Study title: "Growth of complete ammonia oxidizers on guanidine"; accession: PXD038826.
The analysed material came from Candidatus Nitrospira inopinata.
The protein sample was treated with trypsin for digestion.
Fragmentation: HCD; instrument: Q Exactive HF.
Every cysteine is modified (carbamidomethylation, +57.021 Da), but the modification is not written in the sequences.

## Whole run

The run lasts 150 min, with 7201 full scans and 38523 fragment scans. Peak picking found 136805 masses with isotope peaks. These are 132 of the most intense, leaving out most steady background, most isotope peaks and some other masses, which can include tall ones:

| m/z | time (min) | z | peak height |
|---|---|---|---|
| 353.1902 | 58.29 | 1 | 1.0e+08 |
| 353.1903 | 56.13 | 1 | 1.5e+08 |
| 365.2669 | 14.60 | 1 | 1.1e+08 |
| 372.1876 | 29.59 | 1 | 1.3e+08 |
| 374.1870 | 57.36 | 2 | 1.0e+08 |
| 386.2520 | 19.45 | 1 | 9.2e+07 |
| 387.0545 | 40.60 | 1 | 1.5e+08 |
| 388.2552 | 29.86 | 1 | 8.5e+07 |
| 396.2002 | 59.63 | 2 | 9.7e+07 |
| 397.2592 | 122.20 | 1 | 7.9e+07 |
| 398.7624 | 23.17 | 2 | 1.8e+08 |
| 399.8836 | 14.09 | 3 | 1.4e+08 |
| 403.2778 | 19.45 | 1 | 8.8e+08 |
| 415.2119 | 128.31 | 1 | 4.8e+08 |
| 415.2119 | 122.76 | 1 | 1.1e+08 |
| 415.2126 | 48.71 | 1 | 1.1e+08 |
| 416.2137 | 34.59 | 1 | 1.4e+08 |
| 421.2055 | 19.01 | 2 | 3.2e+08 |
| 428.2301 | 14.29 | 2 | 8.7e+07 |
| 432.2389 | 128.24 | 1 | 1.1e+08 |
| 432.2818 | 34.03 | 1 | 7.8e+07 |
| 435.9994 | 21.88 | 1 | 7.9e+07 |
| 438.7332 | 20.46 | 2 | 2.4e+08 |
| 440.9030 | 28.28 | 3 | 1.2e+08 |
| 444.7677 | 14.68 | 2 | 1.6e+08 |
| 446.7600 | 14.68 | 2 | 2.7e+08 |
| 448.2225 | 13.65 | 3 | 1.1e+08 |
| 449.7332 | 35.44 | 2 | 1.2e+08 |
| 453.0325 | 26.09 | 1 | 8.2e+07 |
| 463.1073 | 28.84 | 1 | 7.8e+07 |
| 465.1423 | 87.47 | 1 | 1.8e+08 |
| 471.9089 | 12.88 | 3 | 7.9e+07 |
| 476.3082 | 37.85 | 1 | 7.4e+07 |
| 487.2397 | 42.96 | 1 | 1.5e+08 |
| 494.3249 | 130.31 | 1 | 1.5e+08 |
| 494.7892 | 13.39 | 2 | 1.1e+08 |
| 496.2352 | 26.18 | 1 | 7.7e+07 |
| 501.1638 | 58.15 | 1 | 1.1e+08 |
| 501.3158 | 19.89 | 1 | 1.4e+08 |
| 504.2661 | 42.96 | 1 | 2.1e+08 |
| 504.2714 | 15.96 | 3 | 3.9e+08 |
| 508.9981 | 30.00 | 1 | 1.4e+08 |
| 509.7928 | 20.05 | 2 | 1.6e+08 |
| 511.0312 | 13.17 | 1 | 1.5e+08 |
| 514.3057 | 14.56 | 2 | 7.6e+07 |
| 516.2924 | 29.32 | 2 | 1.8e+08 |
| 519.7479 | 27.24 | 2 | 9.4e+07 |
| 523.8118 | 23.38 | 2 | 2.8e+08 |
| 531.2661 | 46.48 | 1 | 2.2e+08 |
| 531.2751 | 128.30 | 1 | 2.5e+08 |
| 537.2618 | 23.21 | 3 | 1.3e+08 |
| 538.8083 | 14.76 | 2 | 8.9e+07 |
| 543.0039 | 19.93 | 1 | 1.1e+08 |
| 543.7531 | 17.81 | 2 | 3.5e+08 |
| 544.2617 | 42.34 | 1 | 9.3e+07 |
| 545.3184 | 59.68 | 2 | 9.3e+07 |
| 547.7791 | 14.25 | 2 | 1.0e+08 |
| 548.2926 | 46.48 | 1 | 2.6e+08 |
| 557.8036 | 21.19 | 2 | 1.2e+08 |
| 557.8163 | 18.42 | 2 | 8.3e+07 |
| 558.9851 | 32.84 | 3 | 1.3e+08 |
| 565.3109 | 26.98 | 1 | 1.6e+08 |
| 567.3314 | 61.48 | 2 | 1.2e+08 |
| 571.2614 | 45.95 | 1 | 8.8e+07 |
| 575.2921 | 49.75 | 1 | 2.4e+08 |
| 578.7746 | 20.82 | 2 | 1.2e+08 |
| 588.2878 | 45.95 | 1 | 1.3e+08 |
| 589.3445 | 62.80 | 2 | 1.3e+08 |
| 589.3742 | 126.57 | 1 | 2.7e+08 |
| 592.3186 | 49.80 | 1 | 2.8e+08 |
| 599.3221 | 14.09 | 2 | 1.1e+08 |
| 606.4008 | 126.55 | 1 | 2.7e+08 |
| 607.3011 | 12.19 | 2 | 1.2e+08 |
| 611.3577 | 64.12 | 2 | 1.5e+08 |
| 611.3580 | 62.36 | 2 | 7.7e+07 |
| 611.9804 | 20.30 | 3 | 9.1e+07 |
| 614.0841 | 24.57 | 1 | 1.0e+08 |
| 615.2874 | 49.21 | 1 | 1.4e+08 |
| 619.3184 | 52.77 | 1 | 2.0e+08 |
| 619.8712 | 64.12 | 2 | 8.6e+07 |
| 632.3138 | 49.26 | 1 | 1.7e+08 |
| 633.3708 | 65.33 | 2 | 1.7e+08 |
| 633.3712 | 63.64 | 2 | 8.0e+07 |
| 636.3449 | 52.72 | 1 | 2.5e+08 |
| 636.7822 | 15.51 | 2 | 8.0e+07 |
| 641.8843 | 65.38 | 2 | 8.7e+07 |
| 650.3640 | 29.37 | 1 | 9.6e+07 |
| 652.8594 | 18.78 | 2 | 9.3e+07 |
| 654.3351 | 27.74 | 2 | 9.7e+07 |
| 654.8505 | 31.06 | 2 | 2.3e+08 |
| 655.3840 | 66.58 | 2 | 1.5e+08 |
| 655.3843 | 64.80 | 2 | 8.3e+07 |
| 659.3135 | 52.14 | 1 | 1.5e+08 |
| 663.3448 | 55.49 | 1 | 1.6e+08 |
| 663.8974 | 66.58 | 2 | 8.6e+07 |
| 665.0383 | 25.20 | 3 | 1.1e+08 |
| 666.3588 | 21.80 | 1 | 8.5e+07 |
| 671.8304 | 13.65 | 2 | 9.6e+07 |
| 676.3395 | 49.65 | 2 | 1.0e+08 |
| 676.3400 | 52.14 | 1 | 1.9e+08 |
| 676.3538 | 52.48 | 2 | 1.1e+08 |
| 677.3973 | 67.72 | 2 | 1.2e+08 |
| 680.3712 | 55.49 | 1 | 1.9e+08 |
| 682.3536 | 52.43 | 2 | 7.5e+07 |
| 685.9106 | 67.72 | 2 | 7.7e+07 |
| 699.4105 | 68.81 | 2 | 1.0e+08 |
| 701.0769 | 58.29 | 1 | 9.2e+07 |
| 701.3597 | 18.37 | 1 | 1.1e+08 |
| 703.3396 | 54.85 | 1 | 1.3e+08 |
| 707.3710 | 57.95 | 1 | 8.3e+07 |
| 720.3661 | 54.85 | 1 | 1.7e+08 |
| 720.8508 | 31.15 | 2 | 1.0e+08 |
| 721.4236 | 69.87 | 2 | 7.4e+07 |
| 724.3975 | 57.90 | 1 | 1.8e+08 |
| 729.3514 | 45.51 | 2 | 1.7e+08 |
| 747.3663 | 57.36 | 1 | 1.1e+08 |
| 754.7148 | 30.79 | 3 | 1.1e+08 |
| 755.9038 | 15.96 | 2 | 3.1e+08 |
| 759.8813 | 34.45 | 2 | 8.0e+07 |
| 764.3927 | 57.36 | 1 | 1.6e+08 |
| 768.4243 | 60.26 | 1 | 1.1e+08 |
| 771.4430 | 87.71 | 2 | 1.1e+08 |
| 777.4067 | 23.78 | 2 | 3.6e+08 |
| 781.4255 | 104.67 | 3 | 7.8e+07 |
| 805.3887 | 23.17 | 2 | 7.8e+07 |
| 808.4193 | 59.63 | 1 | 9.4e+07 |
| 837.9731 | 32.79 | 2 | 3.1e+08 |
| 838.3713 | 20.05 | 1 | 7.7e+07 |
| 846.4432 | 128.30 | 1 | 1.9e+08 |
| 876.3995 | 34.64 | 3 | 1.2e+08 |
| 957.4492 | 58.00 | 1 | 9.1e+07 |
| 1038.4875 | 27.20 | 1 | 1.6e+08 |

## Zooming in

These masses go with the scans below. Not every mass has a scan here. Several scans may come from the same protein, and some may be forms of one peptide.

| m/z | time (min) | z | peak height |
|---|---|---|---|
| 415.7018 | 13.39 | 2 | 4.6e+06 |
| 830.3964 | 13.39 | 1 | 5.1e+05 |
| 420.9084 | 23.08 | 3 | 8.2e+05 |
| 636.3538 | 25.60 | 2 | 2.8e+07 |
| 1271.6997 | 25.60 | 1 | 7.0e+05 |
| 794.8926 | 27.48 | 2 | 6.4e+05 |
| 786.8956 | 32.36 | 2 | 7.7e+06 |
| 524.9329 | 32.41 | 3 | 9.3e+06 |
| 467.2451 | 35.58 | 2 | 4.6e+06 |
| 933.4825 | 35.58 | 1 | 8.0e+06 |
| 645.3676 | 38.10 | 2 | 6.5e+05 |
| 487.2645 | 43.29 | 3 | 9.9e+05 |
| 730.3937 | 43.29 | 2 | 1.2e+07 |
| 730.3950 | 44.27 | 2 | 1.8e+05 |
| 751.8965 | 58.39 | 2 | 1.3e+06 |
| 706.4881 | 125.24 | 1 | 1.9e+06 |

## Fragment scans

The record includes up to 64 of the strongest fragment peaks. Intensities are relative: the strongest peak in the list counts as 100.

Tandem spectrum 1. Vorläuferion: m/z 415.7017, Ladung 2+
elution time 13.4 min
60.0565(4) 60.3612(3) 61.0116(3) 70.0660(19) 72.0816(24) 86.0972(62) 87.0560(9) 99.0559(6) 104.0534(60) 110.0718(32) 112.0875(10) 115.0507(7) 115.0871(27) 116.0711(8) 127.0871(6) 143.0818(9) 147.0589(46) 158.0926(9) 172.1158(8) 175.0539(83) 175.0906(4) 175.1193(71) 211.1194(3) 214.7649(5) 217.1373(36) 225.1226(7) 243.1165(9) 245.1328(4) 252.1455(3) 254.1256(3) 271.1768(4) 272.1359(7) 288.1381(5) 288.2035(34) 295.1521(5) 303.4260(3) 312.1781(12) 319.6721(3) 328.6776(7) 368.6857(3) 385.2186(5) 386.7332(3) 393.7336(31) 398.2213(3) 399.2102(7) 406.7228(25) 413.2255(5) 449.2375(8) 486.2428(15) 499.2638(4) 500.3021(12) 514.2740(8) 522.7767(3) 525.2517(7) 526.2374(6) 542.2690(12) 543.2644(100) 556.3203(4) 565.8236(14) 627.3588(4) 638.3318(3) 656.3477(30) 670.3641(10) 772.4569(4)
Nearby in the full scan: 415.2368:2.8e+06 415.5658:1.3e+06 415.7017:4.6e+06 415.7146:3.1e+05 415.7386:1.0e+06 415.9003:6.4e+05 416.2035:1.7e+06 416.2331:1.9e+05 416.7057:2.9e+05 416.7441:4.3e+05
Assignments:
| m/z | ion |
|---|---|
| 175.1193 | y1 +R |
| 312.1781 | y2 +H |
| 399.2102 | y3 +S |
| 486.2428 | y4 +S |
| 543.2644 | y5 +G |
| 272.1359 | y5++ |
| 656.3477 | y6 +I |
| 328.6776 | y6++ |
| 175.0539 | b1 +[Carbamyl]-M |
| 288.1381 | b2 +I |
| 158.0926 | y1-NH3 |
| 295.1521 | y2-NH3 |
| 525.2517 | y5-H2O |
| 526.2374 | y5-NH3 |
| 638.3318 | y6-H2O |
| 319.6721 | y6-H2O++ |
| 147.0589 | a1 |
| 86.0972 | imm. L/I |
| 104.0534 | imm. M |
| 110.0718 | imm. H |
| 112.0875 | imm. R-NH3 |
Call: [Carbamyl]-MIGSSHR
Conf.: fairly high, 90%

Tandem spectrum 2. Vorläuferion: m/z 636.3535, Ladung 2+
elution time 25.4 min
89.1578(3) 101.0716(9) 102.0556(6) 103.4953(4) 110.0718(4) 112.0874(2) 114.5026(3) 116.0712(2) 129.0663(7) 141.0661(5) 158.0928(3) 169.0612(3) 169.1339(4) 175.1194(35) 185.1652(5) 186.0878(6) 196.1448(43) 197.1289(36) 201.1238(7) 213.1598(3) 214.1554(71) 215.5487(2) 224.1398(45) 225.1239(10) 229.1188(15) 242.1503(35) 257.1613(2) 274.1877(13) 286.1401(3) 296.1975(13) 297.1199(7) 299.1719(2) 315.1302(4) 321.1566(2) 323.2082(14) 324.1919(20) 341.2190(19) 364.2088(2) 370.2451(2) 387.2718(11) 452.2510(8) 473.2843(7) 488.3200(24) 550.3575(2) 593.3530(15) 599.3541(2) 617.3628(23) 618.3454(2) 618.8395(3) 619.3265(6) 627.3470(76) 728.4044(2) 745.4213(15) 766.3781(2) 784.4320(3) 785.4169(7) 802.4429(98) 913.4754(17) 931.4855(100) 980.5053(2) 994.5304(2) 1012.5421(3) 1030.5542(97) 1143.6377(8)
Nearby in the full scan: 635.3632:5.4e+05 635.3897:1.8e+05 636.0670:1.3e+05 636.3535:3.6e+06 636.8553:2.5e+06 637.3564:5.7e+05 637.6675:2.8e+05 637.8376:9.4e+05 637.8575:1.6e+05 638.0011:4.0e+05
Assignments:
| m/z | ion |
|---|---|
| 175.1194 | y1 +R |
| 274.1877 | y2 +V |
| 387.2718 | y3 +L |
| 488.3200 | y4 +T |
| 617.3628 | y5 +E |
| 745.4213 | y6 +Q |
| 802.4429 | y7 +G |
| 931.4855 | y8 +E |
| 1030.5542 | y9 +V |
| 1143.6377 | y10 +L |
| 242.1503 | b2 +QL |
| 341.2190 | b3 +V |
| 158.0928 | y1-NH3 |
| 257.1613 | y2-NH3 |
| 370.2451 | y3-NH3 |
| 599.3541 | y5-H2O |
| 364.2088 | y6-H2O++ |
| 784.4320 | y7-H2O |
| 785.4169 | y7-NH3 |
| 913.4754 | y8-H2O |
| 1012.5421 | y9-H2O |
| 224.1398 | b2-H2O |
| 225.1239 | b2-NH3 |
| 323.2082 | b3-H2O |
| 324.1919 | b3-NH3 |
| 452.2510 | b4-H2O |
| 766.3781 | b7-H2O |
| 980.5053 | b9-H2O |
| 101.0716 | a1 |
| 214.1554 | a2 |
| 627.3470 | precursor-H2O++ |
| 185.1652 | internal LV-CO |
| 186.0878 | internal GQ |
| 201.1238 | internal VE-CO |
| 213.1598 | internal LV |
| 229.1188 | internal VE |
| 286.1401 | internal VEG |
| 297.1199 | internal EGQ-H2O |
| 315.1302 | internal EGQ |
| 102.0556 | imm. E |
| 112.0874 | imm. R-NH3 |
Call: QLVEGQETLVR
Conf.: high, 99%

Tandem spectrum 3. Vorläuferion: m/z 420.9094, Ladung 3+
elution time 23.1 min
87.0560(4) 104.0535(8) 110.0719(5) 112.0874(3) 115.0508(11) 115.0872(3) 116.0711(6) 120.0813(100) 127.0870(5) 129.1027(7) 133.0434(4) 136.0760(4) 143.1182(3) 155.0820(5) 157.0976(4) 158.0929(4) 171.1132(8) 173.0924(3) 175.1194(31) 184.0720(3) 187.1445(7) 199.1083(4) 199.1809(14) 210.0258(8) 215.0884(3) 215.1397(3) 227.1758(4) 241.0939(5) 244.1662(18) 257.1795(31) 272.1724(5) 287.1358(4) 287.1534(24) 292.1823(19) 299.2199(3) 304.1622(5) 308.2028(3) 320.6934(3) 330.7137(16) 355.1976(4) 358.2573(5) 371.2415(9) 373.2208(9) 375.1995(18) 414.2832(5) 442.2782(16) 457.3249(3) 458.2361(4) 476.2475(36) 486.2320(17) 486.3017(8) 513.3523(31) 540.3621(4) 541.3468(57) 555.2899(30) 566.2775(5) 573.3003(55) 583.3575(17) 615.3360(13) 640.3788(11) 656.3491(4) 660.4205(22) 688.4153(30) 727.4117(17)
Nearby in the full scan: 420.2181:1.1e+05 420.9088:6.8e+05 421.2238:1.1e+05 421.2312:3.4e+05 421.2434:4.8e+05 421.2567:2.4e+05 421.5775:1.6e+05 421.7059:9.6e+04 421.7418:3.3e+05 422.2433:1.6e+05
Assignments:
| m/z | ion |
|---|---|
| 175.1194 | y1 +R |
| 304.1622 | y2 +E |
| 375.1995 | y3 +A |
| 476.2475 | y4 +T |
| 573.3003 | y5 +P |
| 287.1534 | y5++ |
| 215.1397 | b2 +TL |
| 371.2415 | b3 +R |
| 442.2782 | b4 +A |
| 541.3468 | b5 +V |
| 688.4153 | b6 +F |
| 158.0929 | y1-NH3 |
| 287.1358 | y2-NH3 |
| 458.2361 | y4-H2O |
| 555.2899 | y5-H2O |
| 187.1445 | a2 |
| 414.2832 | a4 |
| 513.3523 | a5 |
| 660.4205 | a6 |
| 143.1182 | internal AV-CO |
| 155.0820 | internal TA-H2O |
| 171.1132 | internal AV |
| 173.0924 | internal TA |
| 199.1083 | internal PT |
| 112.0874 | imm. R-NH3 |
| 120.0813 | imm. F |
Call: TLRAVFPTAER
Conf.: high, 99%

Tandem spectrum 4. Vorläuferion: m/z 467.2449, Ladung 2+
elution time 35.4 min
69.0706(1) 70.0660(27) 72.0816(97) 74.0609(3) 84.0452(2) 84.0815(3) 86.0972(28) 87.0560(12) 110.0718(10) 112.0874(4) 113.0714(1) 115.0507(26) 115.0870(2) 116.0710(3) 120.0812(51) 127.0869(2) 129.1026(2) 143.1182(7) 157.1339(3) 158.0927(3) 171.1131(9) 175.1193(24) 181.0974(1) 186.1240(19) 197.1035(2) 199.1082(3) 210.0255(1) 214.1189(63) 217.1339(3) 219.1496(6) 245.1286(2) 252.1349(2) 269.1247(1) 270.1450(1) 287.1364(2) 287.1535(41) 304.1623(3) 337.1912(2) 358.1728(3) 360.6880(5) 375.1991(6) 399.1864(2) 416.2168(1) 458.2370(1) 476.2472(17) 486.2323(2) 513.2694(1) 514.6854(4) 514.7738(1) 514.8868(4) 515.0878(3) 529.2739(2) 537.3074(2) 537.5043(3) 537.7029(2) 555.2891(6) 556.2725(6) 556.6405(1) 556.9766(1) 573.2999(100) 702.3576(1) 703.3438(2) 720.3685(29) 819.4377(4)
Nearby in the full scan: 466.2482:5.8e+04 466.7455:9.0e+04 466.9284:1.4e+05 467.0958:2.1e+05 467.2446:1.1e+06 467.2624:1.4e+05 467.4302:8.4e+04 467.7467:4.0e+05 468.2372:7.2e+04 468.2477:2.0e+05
Compared with scan 3, the neutral mass is about 327.23 Da lighter. Recurring here: scan 3's y1, y2, y3, y4, y5 and y5++. Moved by the same mass: that scan's b4 to 115.0507 (b1 here), b5 to 214.1189 (b2 here).
Assignments:
| m/z | ion |
|---|---|
| 175.1193 | y1 +R |
| 304.1623 | y2 +E |
| 375.1991 | y3 +A |
| 476.2472 | y4 +T |
| 573.2999 | y5 +P |
| 287.1535 | y5++ |
| 720.3685 | y6 +F |
| 360.6880 | y6++ |
| 819.4377 | y7 +V |
| 115.0507 | b1 +[Carbamyl]-A |
| 214.1189 | b2 +V |
| 458.2370 | b4 +FP |
| 158.0927 | y1-NH3 |
| 287.1364 | y2-NH3 |
| 358.1728 | y3-NH3 |
| 555.2891 | y5-H2O |
| 556.2725 | y5-NH3 |
| 702.3576 | y6-H2O |
| 703.3438 | y6-NH3 |
| 87.0560 | a1 |
| 186.1240 | a2 |
| 171.1131 | internal PT-CO |
| 181.0974 | internal PT-H2O |
| 199.1082 | internal PT |
| 217.1339 | internal FP-CO |
| 245.1286 | internal FP |
| 252.1349 | internal PTA-H2O |
| 270.1450 | internal PTA |
| 399.1864 | internal PTAE |
| 70.0660 | imm. P |
| 72.0816 | imm. V |
| 74.0609 | imm. T |
| 84.0452 | imm. E-H2O |
| 112.0874 | imm. R-NH3 |
| 120.0812 | imm. F |
Call: [Carbamyl]-AVFPTAER
Conf.: fairly high, 90%

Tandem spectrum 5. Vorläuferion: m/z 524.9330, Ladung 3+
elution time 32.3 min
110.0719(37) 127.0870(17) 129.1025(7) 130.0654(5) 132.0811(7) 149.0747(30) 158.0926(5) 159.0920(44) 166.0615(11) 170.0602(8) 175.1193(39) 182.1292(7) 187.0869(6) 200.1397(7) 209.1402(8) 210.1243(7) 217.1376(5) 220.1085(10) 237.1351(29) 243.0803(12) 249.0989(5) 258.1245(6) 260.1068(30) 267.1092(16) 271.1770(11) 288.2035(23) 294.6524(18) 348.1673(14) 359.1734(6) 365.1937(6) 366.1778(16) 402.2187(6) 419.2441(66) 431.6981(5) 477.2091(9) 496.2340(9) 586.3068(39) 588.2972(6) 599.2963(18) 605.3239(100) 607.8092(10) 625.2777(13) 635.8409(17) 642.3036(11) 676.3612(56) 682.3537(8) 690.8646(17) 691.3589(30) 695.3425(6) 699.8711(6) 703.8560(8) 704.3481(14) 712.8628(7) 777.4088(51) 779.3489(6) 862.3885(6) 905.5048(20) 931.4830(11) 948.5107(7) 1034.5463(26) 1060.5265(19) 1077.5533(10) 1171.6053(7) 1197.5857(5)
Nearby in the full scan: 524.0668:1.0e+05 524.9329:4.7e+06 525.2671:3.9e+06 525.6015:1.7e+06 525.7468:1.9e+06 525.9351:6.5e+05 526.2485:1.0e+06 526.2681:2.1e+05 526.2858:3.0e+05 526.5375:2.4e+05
Assignments:
| m/z | ion |
|---|---|
| 175.1193 | y1 +R |
| 288.2035 | y2 +L |
| 419.2441 | y3 +M |
| 210.1243 | y3++ |
| 605.3239 | y4 +W |
| 676.3612 | y5 +A |
| 777.4088 | y6 +T |
| 948.5107 | y7 +K[Carbamyl] |
| 1077.5533 | y8 +E |
| 607.8092 | y9++ +H |
| 260.1068 | b2 +MQ |
| 359.1734 | b3 +V |
| 496.2340 | b4 +H |
| 625.2777 | b5 +E |
| 158.0926 | y1-NH3 |
| 271.1770 | y2-NH3 |
| 402.2187 | y3-NH3 |
| 588.2972 | y4-NH3 |
| 294.6524 | y4-NH3++ |
| 931.4830 | y7-NH3 |
| 1060.5265 | y8-NH3 |
| 1197.5857 | y9-NH3 |
| 599.2963 | y9-NH3++ |
| 712.8628 | y11-NH3++ |
| 243.0803 | b2-NH3 |
| 779.3489 | b6-NH3 |
| 209.1402 | internal VH-CO |
| 237.1351 | internal VH |
| 249.0989 | internal HE-H2O |
| 258.1245 | internal AW |
| 267.1092 | internal HE |
| 348.1673 | internal VHE-H2O |
| 365.1937 | internal QVH |
| 366.1778 | internal VHE |
| 110.0719 | imm. H |
| 159.0920 | imm. W |
Call: MQVHEK[Carbamyl]TAWMLR
Conf.: fairly high, 90%

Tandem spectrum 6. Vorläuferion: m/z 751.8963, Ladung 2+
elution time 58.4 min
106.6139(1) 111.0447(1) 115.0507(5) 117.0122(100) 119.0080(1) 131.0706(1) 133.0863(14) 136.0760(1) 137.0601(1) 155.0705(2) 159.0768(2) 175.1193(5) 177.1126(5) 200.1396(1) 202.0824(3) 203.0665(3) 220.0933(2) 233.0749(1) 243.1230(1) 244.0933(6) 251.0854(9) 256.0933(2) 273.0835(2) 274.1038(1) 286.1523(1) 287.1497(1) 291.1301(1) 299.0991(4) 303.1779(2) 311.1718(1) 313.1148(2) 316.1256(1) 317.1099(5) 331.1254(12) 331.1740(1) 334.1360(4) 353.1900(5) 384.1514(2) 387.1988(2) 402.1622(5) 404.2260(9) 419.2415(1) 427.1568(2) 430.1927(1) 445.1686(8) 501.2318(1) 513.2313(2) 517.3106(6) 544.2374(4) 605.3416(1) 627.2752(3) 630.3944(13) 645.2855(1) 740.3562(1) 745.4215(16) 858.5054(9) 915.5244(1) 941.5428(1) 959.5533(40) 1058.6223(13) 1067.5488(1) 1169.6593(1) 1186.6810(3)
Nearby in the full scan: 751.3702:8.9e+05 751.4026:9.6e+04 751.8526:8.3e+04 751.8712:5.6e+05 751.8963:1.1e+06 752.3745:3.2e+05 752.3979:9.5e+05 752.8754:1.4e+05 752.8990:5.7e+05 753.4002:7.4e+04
Assignments:
| m/z | ion |
|---|---|
| 175.1193 | y1 +R |
| 303.1779 | y2 +Q |
| 404.2260 | y3 +T |
| 517.3106 | y4 +L |
| 630.3944 | y5 +L |
| 745.4215 | y6 +D |
| 858.5054 | y7 +I |
| 959.5533 | y8 +T |
| 1058.6223 | y9 +V |
| 1186.6810 | y10 +Q |
| 115.0507 | b1 +[Carbamyl]-A |
| 202.0824 | b2 +S |
| 317.1099 | b3 +D |
| 445.1686 | b4 +Q |
| 544.2374 | b5 +V |
| 645.2855 | b6 +T |
| 286.1523 | y2-NH3 |
| 387.1988 | y3-NH3 |
| 941.5428 | y8-H2O |
| 1169.6593 | y10-NH3 |
| 299.0991 | b3-H2O |
| 427.1568 | b4-H2O |
| 627.2752 | b6-H2O |
| 740.3562 | b7-H2O |
| 203.0665 | internal SD |
| 244.0933 | internal DQ |
| 313.1148 | internal SDQ-H2O |
| 331.1254 | internal SDQ |
| 430.1927 | internal SDQV |
Call: [Carbamyl]-ASDQVTIDLLTQR
Conf.: fairly high, 85%
Alternatives: other - very low, 15%

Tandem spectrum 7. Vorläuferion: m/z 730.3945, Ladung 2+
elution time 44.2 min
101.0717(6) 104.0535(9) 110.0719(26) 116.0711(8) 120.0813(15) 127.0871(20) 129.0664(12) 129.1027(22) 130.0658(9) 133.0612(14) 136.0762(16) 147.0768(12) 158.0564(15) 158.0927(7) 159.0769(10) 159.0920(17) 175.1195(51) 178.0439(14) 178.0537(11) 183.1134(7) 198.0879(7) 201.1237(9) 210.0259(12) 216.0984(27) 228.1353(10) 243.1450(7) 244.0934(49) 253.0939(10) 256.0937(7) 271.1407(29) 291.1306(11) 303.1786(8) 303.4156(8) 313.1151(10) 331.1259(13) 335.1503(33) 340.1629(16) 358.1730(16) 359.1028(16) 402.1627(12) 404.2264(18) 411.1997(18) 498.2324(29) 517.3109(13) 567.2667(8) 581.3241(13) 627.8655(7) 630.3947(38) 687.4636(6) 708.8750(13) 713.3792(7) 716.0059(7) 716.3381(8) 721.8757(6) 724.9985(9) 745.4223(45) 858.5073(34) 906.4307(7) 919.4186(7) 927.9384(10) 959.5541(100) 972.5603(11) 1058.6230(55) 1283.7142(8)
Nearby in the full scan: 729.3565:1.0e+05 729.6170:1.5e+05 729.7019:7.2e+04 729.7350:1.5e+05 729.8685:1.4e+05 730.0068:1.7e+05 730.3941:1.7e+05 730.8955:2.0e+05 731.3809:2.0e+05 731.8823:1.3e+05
Against scan 6, the neutral mass is about 43.00 Da lighter. Shared peaks include scan 6's y2, y3, y4, y5, y6, y7, y8 and y9. Moved by the same mass: scan 6's b2 to 159.0769, b4 to 402.1627.
Assignments:
| m/z | ion |
|---|---|
| 175.1195 | y1 +R |
| 303.1786 | y2 +Q |
| 404.2264 | y3 +T |
| 517.3109 | y4 +L |
| 630.3947 | y5 +L |
| 745.4223 | y6 +D |
| 858.5073 | y7 +I |
| 959.5541 | y8 +T |
| 1058.6230 | y9 +V |
| 159.0769 | b2 +AS |
| 402.1627 | b4 +DQ |
| 158.0927 | y1-NH3 |
| 256.0937 | b3-H2O |
| 721.8757 | precursor-NH3++ |
| 313.1151 | internal SDQ-H2O |
| 331.1259 | internal SDQ |
| 101.0717 | imm. Q |
Call: ASDQVTIDLLTQR
Conf.: high, 99%

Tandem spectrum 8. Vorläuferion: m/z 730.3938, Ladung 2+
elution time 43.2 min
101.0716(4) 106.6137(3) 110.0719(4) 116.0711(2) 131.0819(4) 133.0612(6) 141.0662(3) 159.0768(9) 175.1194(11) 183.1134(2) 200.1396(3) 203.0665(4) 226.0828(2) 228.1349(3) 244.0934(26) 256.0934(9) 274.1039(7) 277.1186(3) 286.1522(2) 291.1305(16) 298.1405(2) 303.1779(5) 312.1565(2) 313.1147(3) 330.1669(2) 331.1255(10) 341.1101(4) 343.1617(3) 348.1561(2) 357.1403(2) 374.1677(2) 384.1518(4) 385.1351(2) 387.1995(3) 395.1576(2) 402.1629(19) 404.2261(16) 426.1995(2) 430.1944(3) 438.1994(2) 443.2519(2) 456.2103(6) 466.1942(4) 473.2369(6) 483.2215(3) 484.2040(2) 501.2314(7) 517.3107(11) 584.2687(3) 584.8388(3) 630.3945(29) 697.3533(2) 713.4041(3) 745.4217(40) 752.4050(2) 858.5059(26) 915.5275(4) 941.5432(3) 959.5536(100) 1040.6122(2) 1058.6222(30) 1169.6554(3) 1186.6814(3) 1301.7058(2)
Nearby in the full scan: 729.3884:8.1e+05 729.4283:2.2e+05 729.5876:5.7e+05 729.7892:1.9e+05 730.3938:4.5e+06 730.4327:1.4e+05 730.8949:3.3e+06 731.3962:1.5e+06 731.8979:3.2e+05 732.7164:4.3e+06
The same precursor as scan 7. Shared peaks include scan 7's y2, y3, y4, y5, y6, y7, y8 and y9.
Assignments:
| m/z | ion |
|---|---|
| 175.1194 | y1 +R |
| 303.1779 | y2 +Q |
| 404.2261 | y3 +T |
| 517.3107 | y4 +L |
| 630.3945 | y5 +L |
| 745.4217 | y6 +D |
| 858.5059 | y7 +I |
| 959.5536 | y8 +T |
| 1058.6222 | y9 +V |
| 1186.6814 | y10 +Q |
| 1301.7058 | y11 +D |
| 159.0768 | b2 +AS |
| 274.1039 | b3 +D |
| 402.1629 | b4 +Q |
| 501.2314 | b5 +V |
| 286.1522 | y2-NH3 |
| 387.1995 | y3-NH3 |
| 941.5432 | y8-H2O |
| 1040.6122 | y9-H2O |
| 1169.6554 | y10-NH3 |
| 584.8388 | y10-H2O++ |
| 141.0662 | b2-H2O |
| 256.0934 | b3-H2O |
| 384.1518 | b4-H2O |
| 385.1351 | b4-NH3 |
| 483.2215 | b5-H2O |
| 484.2040 | b5-NH3 |
| 584.2687 | b6-H2O |
| 697.3533 | b7-H2O |
| 131.0819 | a2 |
| 374.1677 | a4 |
| 473.2369 | a5 |
| 200.1396 | internal QV-CO |
| 203.0665 | internal SD |
| 228.1349 | internal QV |
| 244.0934 | internal DQ |
| 312.1565 | internal TID-H2O |
| 313.1147 | internal SDQ-H2O |
| 330.1669 | internal TID |
| 331.1255 | internal SDQ |
| 343.1617 | internal DQV |
| 430.1944 | internal SDQV |
| 443.2519 | internal TIDL |
| 101.0716 | imm. Q |
Call: ASDQVTIDLLTQR
Conf.: high, 99%

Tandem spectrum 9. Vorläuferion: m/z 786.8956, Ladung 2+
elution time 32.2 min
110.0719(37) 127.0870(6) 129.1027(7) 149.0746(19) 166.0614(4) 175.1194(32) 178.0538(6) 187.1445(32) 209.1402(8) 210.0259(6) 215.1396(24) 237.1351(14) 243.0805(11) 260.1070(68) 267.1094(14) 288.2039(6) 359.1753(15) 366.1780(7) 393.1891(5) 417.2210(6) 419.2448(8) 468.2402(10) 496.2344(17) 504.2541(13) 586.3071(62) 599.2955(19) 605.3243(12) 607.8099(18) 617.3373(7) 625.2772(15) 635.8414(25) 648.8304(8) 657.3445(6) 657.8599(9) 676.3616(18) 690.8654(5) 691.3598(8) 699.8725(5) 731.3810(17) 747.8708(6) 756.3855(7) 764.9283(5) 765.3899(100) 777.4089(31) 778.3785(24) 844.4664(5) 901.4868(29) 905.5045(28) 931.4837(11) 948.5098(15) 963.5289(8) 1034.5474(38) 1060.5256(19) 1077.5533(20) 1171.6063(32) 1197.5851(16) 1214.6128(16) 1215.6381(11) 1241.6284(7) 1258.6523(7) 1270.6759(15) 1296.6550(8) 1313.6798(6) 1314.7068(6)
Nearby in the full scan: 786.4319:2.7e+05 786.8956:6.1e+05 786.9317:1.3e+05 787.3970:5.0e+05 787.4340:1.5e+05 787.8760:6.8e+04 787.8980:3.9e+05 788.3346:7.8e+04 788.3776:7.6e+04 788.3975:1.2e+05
Same neutral mass as scan 5, at another charge and at about the same time. Recurring here: scan 5's y2, y3, y4, y5, y6, y7, y8 and y9++.
Assignments:
| m/z | ion |
|---|---|
| 175.1194 | y1 +R |
| 288.2039 | y2 +L |
| 419.2448 | y3 +M |
| 605.3243 | y4 +W |
| 676.3616 | y5 +A |
| 777.4089 | y6 +T |
| 948.5098 | y7 +K[Carbamyl] |
| 1077.5533 | y8 +E |
| 1214.6128 | y9 +H |
| 607.8099 | y9++ |
| 1313.6798 | y10 +V |
| 657.3445 | y10++ |
| 260.1070 | b2 +MQ |
| 359.1753 | b3 +V |
| 496.2344 | b4 +H |
| 625.2772 | b5 +E |
| 931.4837 | y7-NH3 |
| 1060.5256 | y8-NH3 |
| 1197.5851 | y9-NH3 |
| 599.2955 | y9-NH3++ |
| 1296.6550 | y10-NH3 |
| 648.8304 | y10-NH3++ |
| 243.0805 | b2-NH3 |
| 468.2402 | a4 |
| 778.3785 | precursor-NH3++ |
| 209.1402 | internal VH-CO |
| 237.1351 | internal VH |
| 267.1094 | internal HE |
| 366.1780 | internal VHE |
| 110.0719 | imm. H |
Call: MQVHEK[Carbamyl]TAWMLR
Conf.: fairly high, 90%

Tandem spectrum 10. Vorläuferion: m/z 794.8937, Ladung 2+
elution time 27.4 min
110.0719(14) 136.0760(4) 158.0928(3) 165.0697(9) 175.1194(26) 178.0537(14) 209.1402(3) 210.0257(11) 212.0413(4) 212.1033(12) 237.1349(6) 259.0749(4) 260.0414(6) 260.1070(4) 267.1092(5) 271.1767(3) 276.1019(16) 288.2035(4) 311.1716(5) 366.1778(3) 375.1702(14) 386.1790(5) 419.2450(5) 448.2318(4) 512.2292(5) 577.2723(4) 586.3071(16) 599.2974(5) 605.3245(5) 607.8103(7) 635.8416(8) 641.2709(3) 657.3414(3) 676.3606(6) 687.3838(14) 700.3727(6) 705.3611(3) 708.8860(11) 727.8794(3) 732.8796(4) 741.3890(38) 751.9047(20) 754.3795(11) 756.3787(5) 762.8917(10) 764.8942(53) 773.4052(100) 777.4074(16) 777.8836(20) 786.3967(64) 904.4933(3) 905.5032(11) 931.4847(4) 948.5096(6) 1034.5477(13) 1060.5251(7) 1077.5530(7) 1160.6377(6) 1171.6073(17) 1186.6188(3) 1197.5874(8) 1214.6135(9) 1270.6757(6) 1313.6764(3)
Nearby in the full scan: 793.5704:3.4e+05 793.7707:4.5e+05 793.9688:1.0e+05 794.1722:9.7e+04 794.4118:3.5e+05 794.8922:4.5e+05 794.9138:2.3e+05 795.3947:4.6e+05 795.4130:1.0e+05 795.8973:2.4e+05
Against scan 5, this peptide measures about 16.00 Da heavier. Shared peaks include scan 5's y2, y3, y4, y5, y6, y7, y8 and y9++. Moved by the same mass: scan 5's b2 to 276.1019, b3 to 375.1702, b4 to 512.2292, b5 to 641.2709.
Assignments:
| m/z | ion |
|---|---|
| 175.1194 | y1 +R |
| 288.2035 | y2 +L |
| 419.2450 | y3 +M |
| 605.3245 | y4 +W |
| 676.3606 | y5 +A |
| 777.4074 | y6 +T |
| 948.5096 | y7 +K[Carbamyl] |
| 1077.5530 | y8 +E |
| 1214.6135 | y9 +H |
| 607.8103 | y9++ |
| 1313.6764 | y10 +V |
| 657.3414 | y10++ |
| 276.1019 | b2 +M[Oxidation]Q |
| 375.1702 | b3 +V |
| 512.2292 | b4 +H |
| 641.2709 | b5 +E |
| 158.0928 | y1-NH3 |
| 271.1767 | y2-NH3 |
| 931.4847 | y7-NH3 |
| 1060.5251 | y8-NH3 |
| 1197.5874 | y9-NH3 |
| 599.2974 | y9-NH3++ |
| 212.1033 | b2-CH4SO |
| 259.0749 | b2-NH3 |
| 311.1716 | b3-CH4SO |
| 448.2318 | b4-CH4SO |
| 577.2723 | b5-CH4SO |
| 762.8917 | precursor-CH4SO++ |
| 366.1778 | internal VHE |
| 110.0719 | imm. H |
Call: M[Oxidation]QVHEK[Carbamyl]TAWMLR
Conf.: fairly high, 90%

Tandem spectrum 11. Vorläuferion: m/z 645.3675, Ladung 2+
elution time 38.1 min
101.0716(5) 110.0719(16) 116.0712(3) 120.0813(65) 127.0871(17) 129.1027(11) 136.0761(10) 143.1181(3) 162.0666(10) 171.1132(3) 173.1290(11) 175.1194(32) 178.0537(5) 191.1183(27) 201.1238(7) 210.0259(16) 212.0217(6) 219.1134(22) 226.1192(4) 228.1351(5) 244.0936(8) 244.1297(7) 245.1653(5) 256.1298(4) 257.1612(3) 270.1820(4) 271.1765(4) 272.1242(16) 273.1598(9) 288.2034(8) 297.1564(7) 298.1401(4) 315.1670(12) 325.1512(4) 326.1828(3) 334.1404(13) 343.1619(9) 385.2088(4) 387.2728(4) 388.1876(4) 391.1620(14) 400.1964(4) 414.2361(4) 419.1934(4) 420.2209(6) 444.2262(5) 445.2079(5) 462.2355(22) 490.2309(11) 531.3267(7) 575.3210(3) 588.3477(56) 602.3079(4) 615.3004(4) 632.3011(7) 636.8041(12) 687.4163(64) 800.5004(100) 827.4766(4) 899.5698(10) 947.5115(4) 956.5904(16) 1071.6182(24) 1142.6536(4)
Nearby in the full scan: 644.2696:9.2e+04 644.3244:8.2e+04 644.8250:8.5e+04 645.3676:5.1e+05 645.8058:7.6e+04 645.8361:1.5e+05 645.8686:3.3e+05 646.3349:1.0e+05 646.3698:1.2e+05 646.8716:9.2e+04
Assignments:
| m/z | ion |
|---|---|
| 175.1194 | y1 +R |
| 531.3267 | y5 |
| 588.3477 | y6 +G |
| 687.4163 | y7 +V |
| 800.5004 | y8 +I |
| 899.5698 | y9 +V |
| 956.5904 | y10 +G |
| 1071.6182 | y11 +D |
| 1142.6536 | y12 +A |
| 219.1134 | b2 +FA |
| 334.1404 | b3 +D |
| 391.1620 | b4 +G |
| 490.2309 | b5 +V |
| 257.1612 | y2-NH3 |
| 191.1183 | a2 |
| 462.2355 | a5 |
| 143.1181 | internal AV-CO |
| 171.1132 | internal AV |
| 226.1192 | internal VGS-H2O |
| 244.0936 | internal ADG |
| 244.1297 | internal VGS |
| 270.1820 | internal GVI |
| 272.1242 | internal DGV |
| 315.1670 | internal VGSA |
| 343.1619 | internal ADGV |
| 385.2088 | internal DGVI |
| 120.0813 | imm. F |
Call: FADGVIVGSAVVR
Conf.: high, 99%

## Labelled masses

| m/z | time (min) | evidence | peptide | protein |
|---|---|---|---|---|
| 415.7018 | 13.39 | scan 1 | [Carbamyl]-MIGSSHR | trpA |
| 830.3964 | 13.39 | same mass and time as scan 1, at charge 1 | [Carbamyl]-MIGSSHR | trpA |
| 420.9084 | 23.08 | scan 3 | TLRAVFPTAER | Ferritin/DPS domain-containing protein (A0A0S4KTB6) |
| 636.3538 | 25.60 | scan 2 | QLVEGQETLVR | Ferritin/DPS domain-containing protein (A0A0S4KTB6) |
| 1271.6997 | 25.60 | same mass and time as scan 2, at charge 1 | QLVEGQETLVR | Ferritin/DPS domain-containing protein (A0A0S4KTB6) |
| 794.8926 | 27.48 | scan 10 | M[Oxidation]QVHEK[Carbamyl]TAWMLR | Ferritin/DPS domain-containing protein (A0A0S4KTB6) |
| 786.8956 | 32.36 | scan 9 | MQVHEK[Carbamyl]TAWMLR | Ferritin/DPS domain-containing protein (A0A0S4KTB6) |
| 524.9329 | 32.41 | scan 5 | MQVHEK[Carbamyl]TAWMLR | Ferritin/DPS domain-containing protein (A0A0S4KTB6) |
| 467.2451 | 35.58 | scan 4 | [Carbamyl]-AVFPTAER | Ferritin/DPS domain-containing protein (A0A0S4KTB6) |
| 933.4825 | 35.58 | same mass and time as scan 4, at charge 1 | [Carbamyl]-AVFPTAER | Ferritin/DPS domain-containing protein (A0A0S4KTB6) |
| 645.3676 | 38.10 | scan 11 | FADGVIVGSAVVR | trpA |
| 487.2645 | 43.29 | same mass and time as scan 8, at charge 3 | ASDQVTIDLLTQR | Ferritin/DPS domain-containing protein (A0A0S4KTB6) |
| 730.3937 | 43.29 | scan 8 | ASDQVTIDLLTQR | Ferritin/DPS domain-containing protein (A0A0S4KTB6) |
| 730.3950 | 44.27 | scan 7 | ASDQVTIDLLTQR | Ferritin/DPS domain-containing protein (A0A0S4KTB6) |
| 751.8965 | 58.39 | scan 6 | [Carbamyl]-ASDQVTIDLLTQR | Ferritin/DPS domain-containing protein (A0A0S4KTB6) |
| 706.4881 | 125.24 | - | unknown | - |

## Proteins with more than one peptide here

- Scans 1 and 11: 2 peptides of Tryptophan synthase alpha chain (trpA, A0A0S4KV66, Candidatus Nitrospira). These scans cover residues 1-7 and 253-265 of its 294 residues.
- Scans 2, 3, 4, 5, 6, 7, 8, 9 and 10: 5 peptides of Ferritin/DPS domain-containing protein (NITINOP_1435, A0A0S4KTB6, Candidatus Nitrospira). These scans cover residues 120-166 of its 170 residues.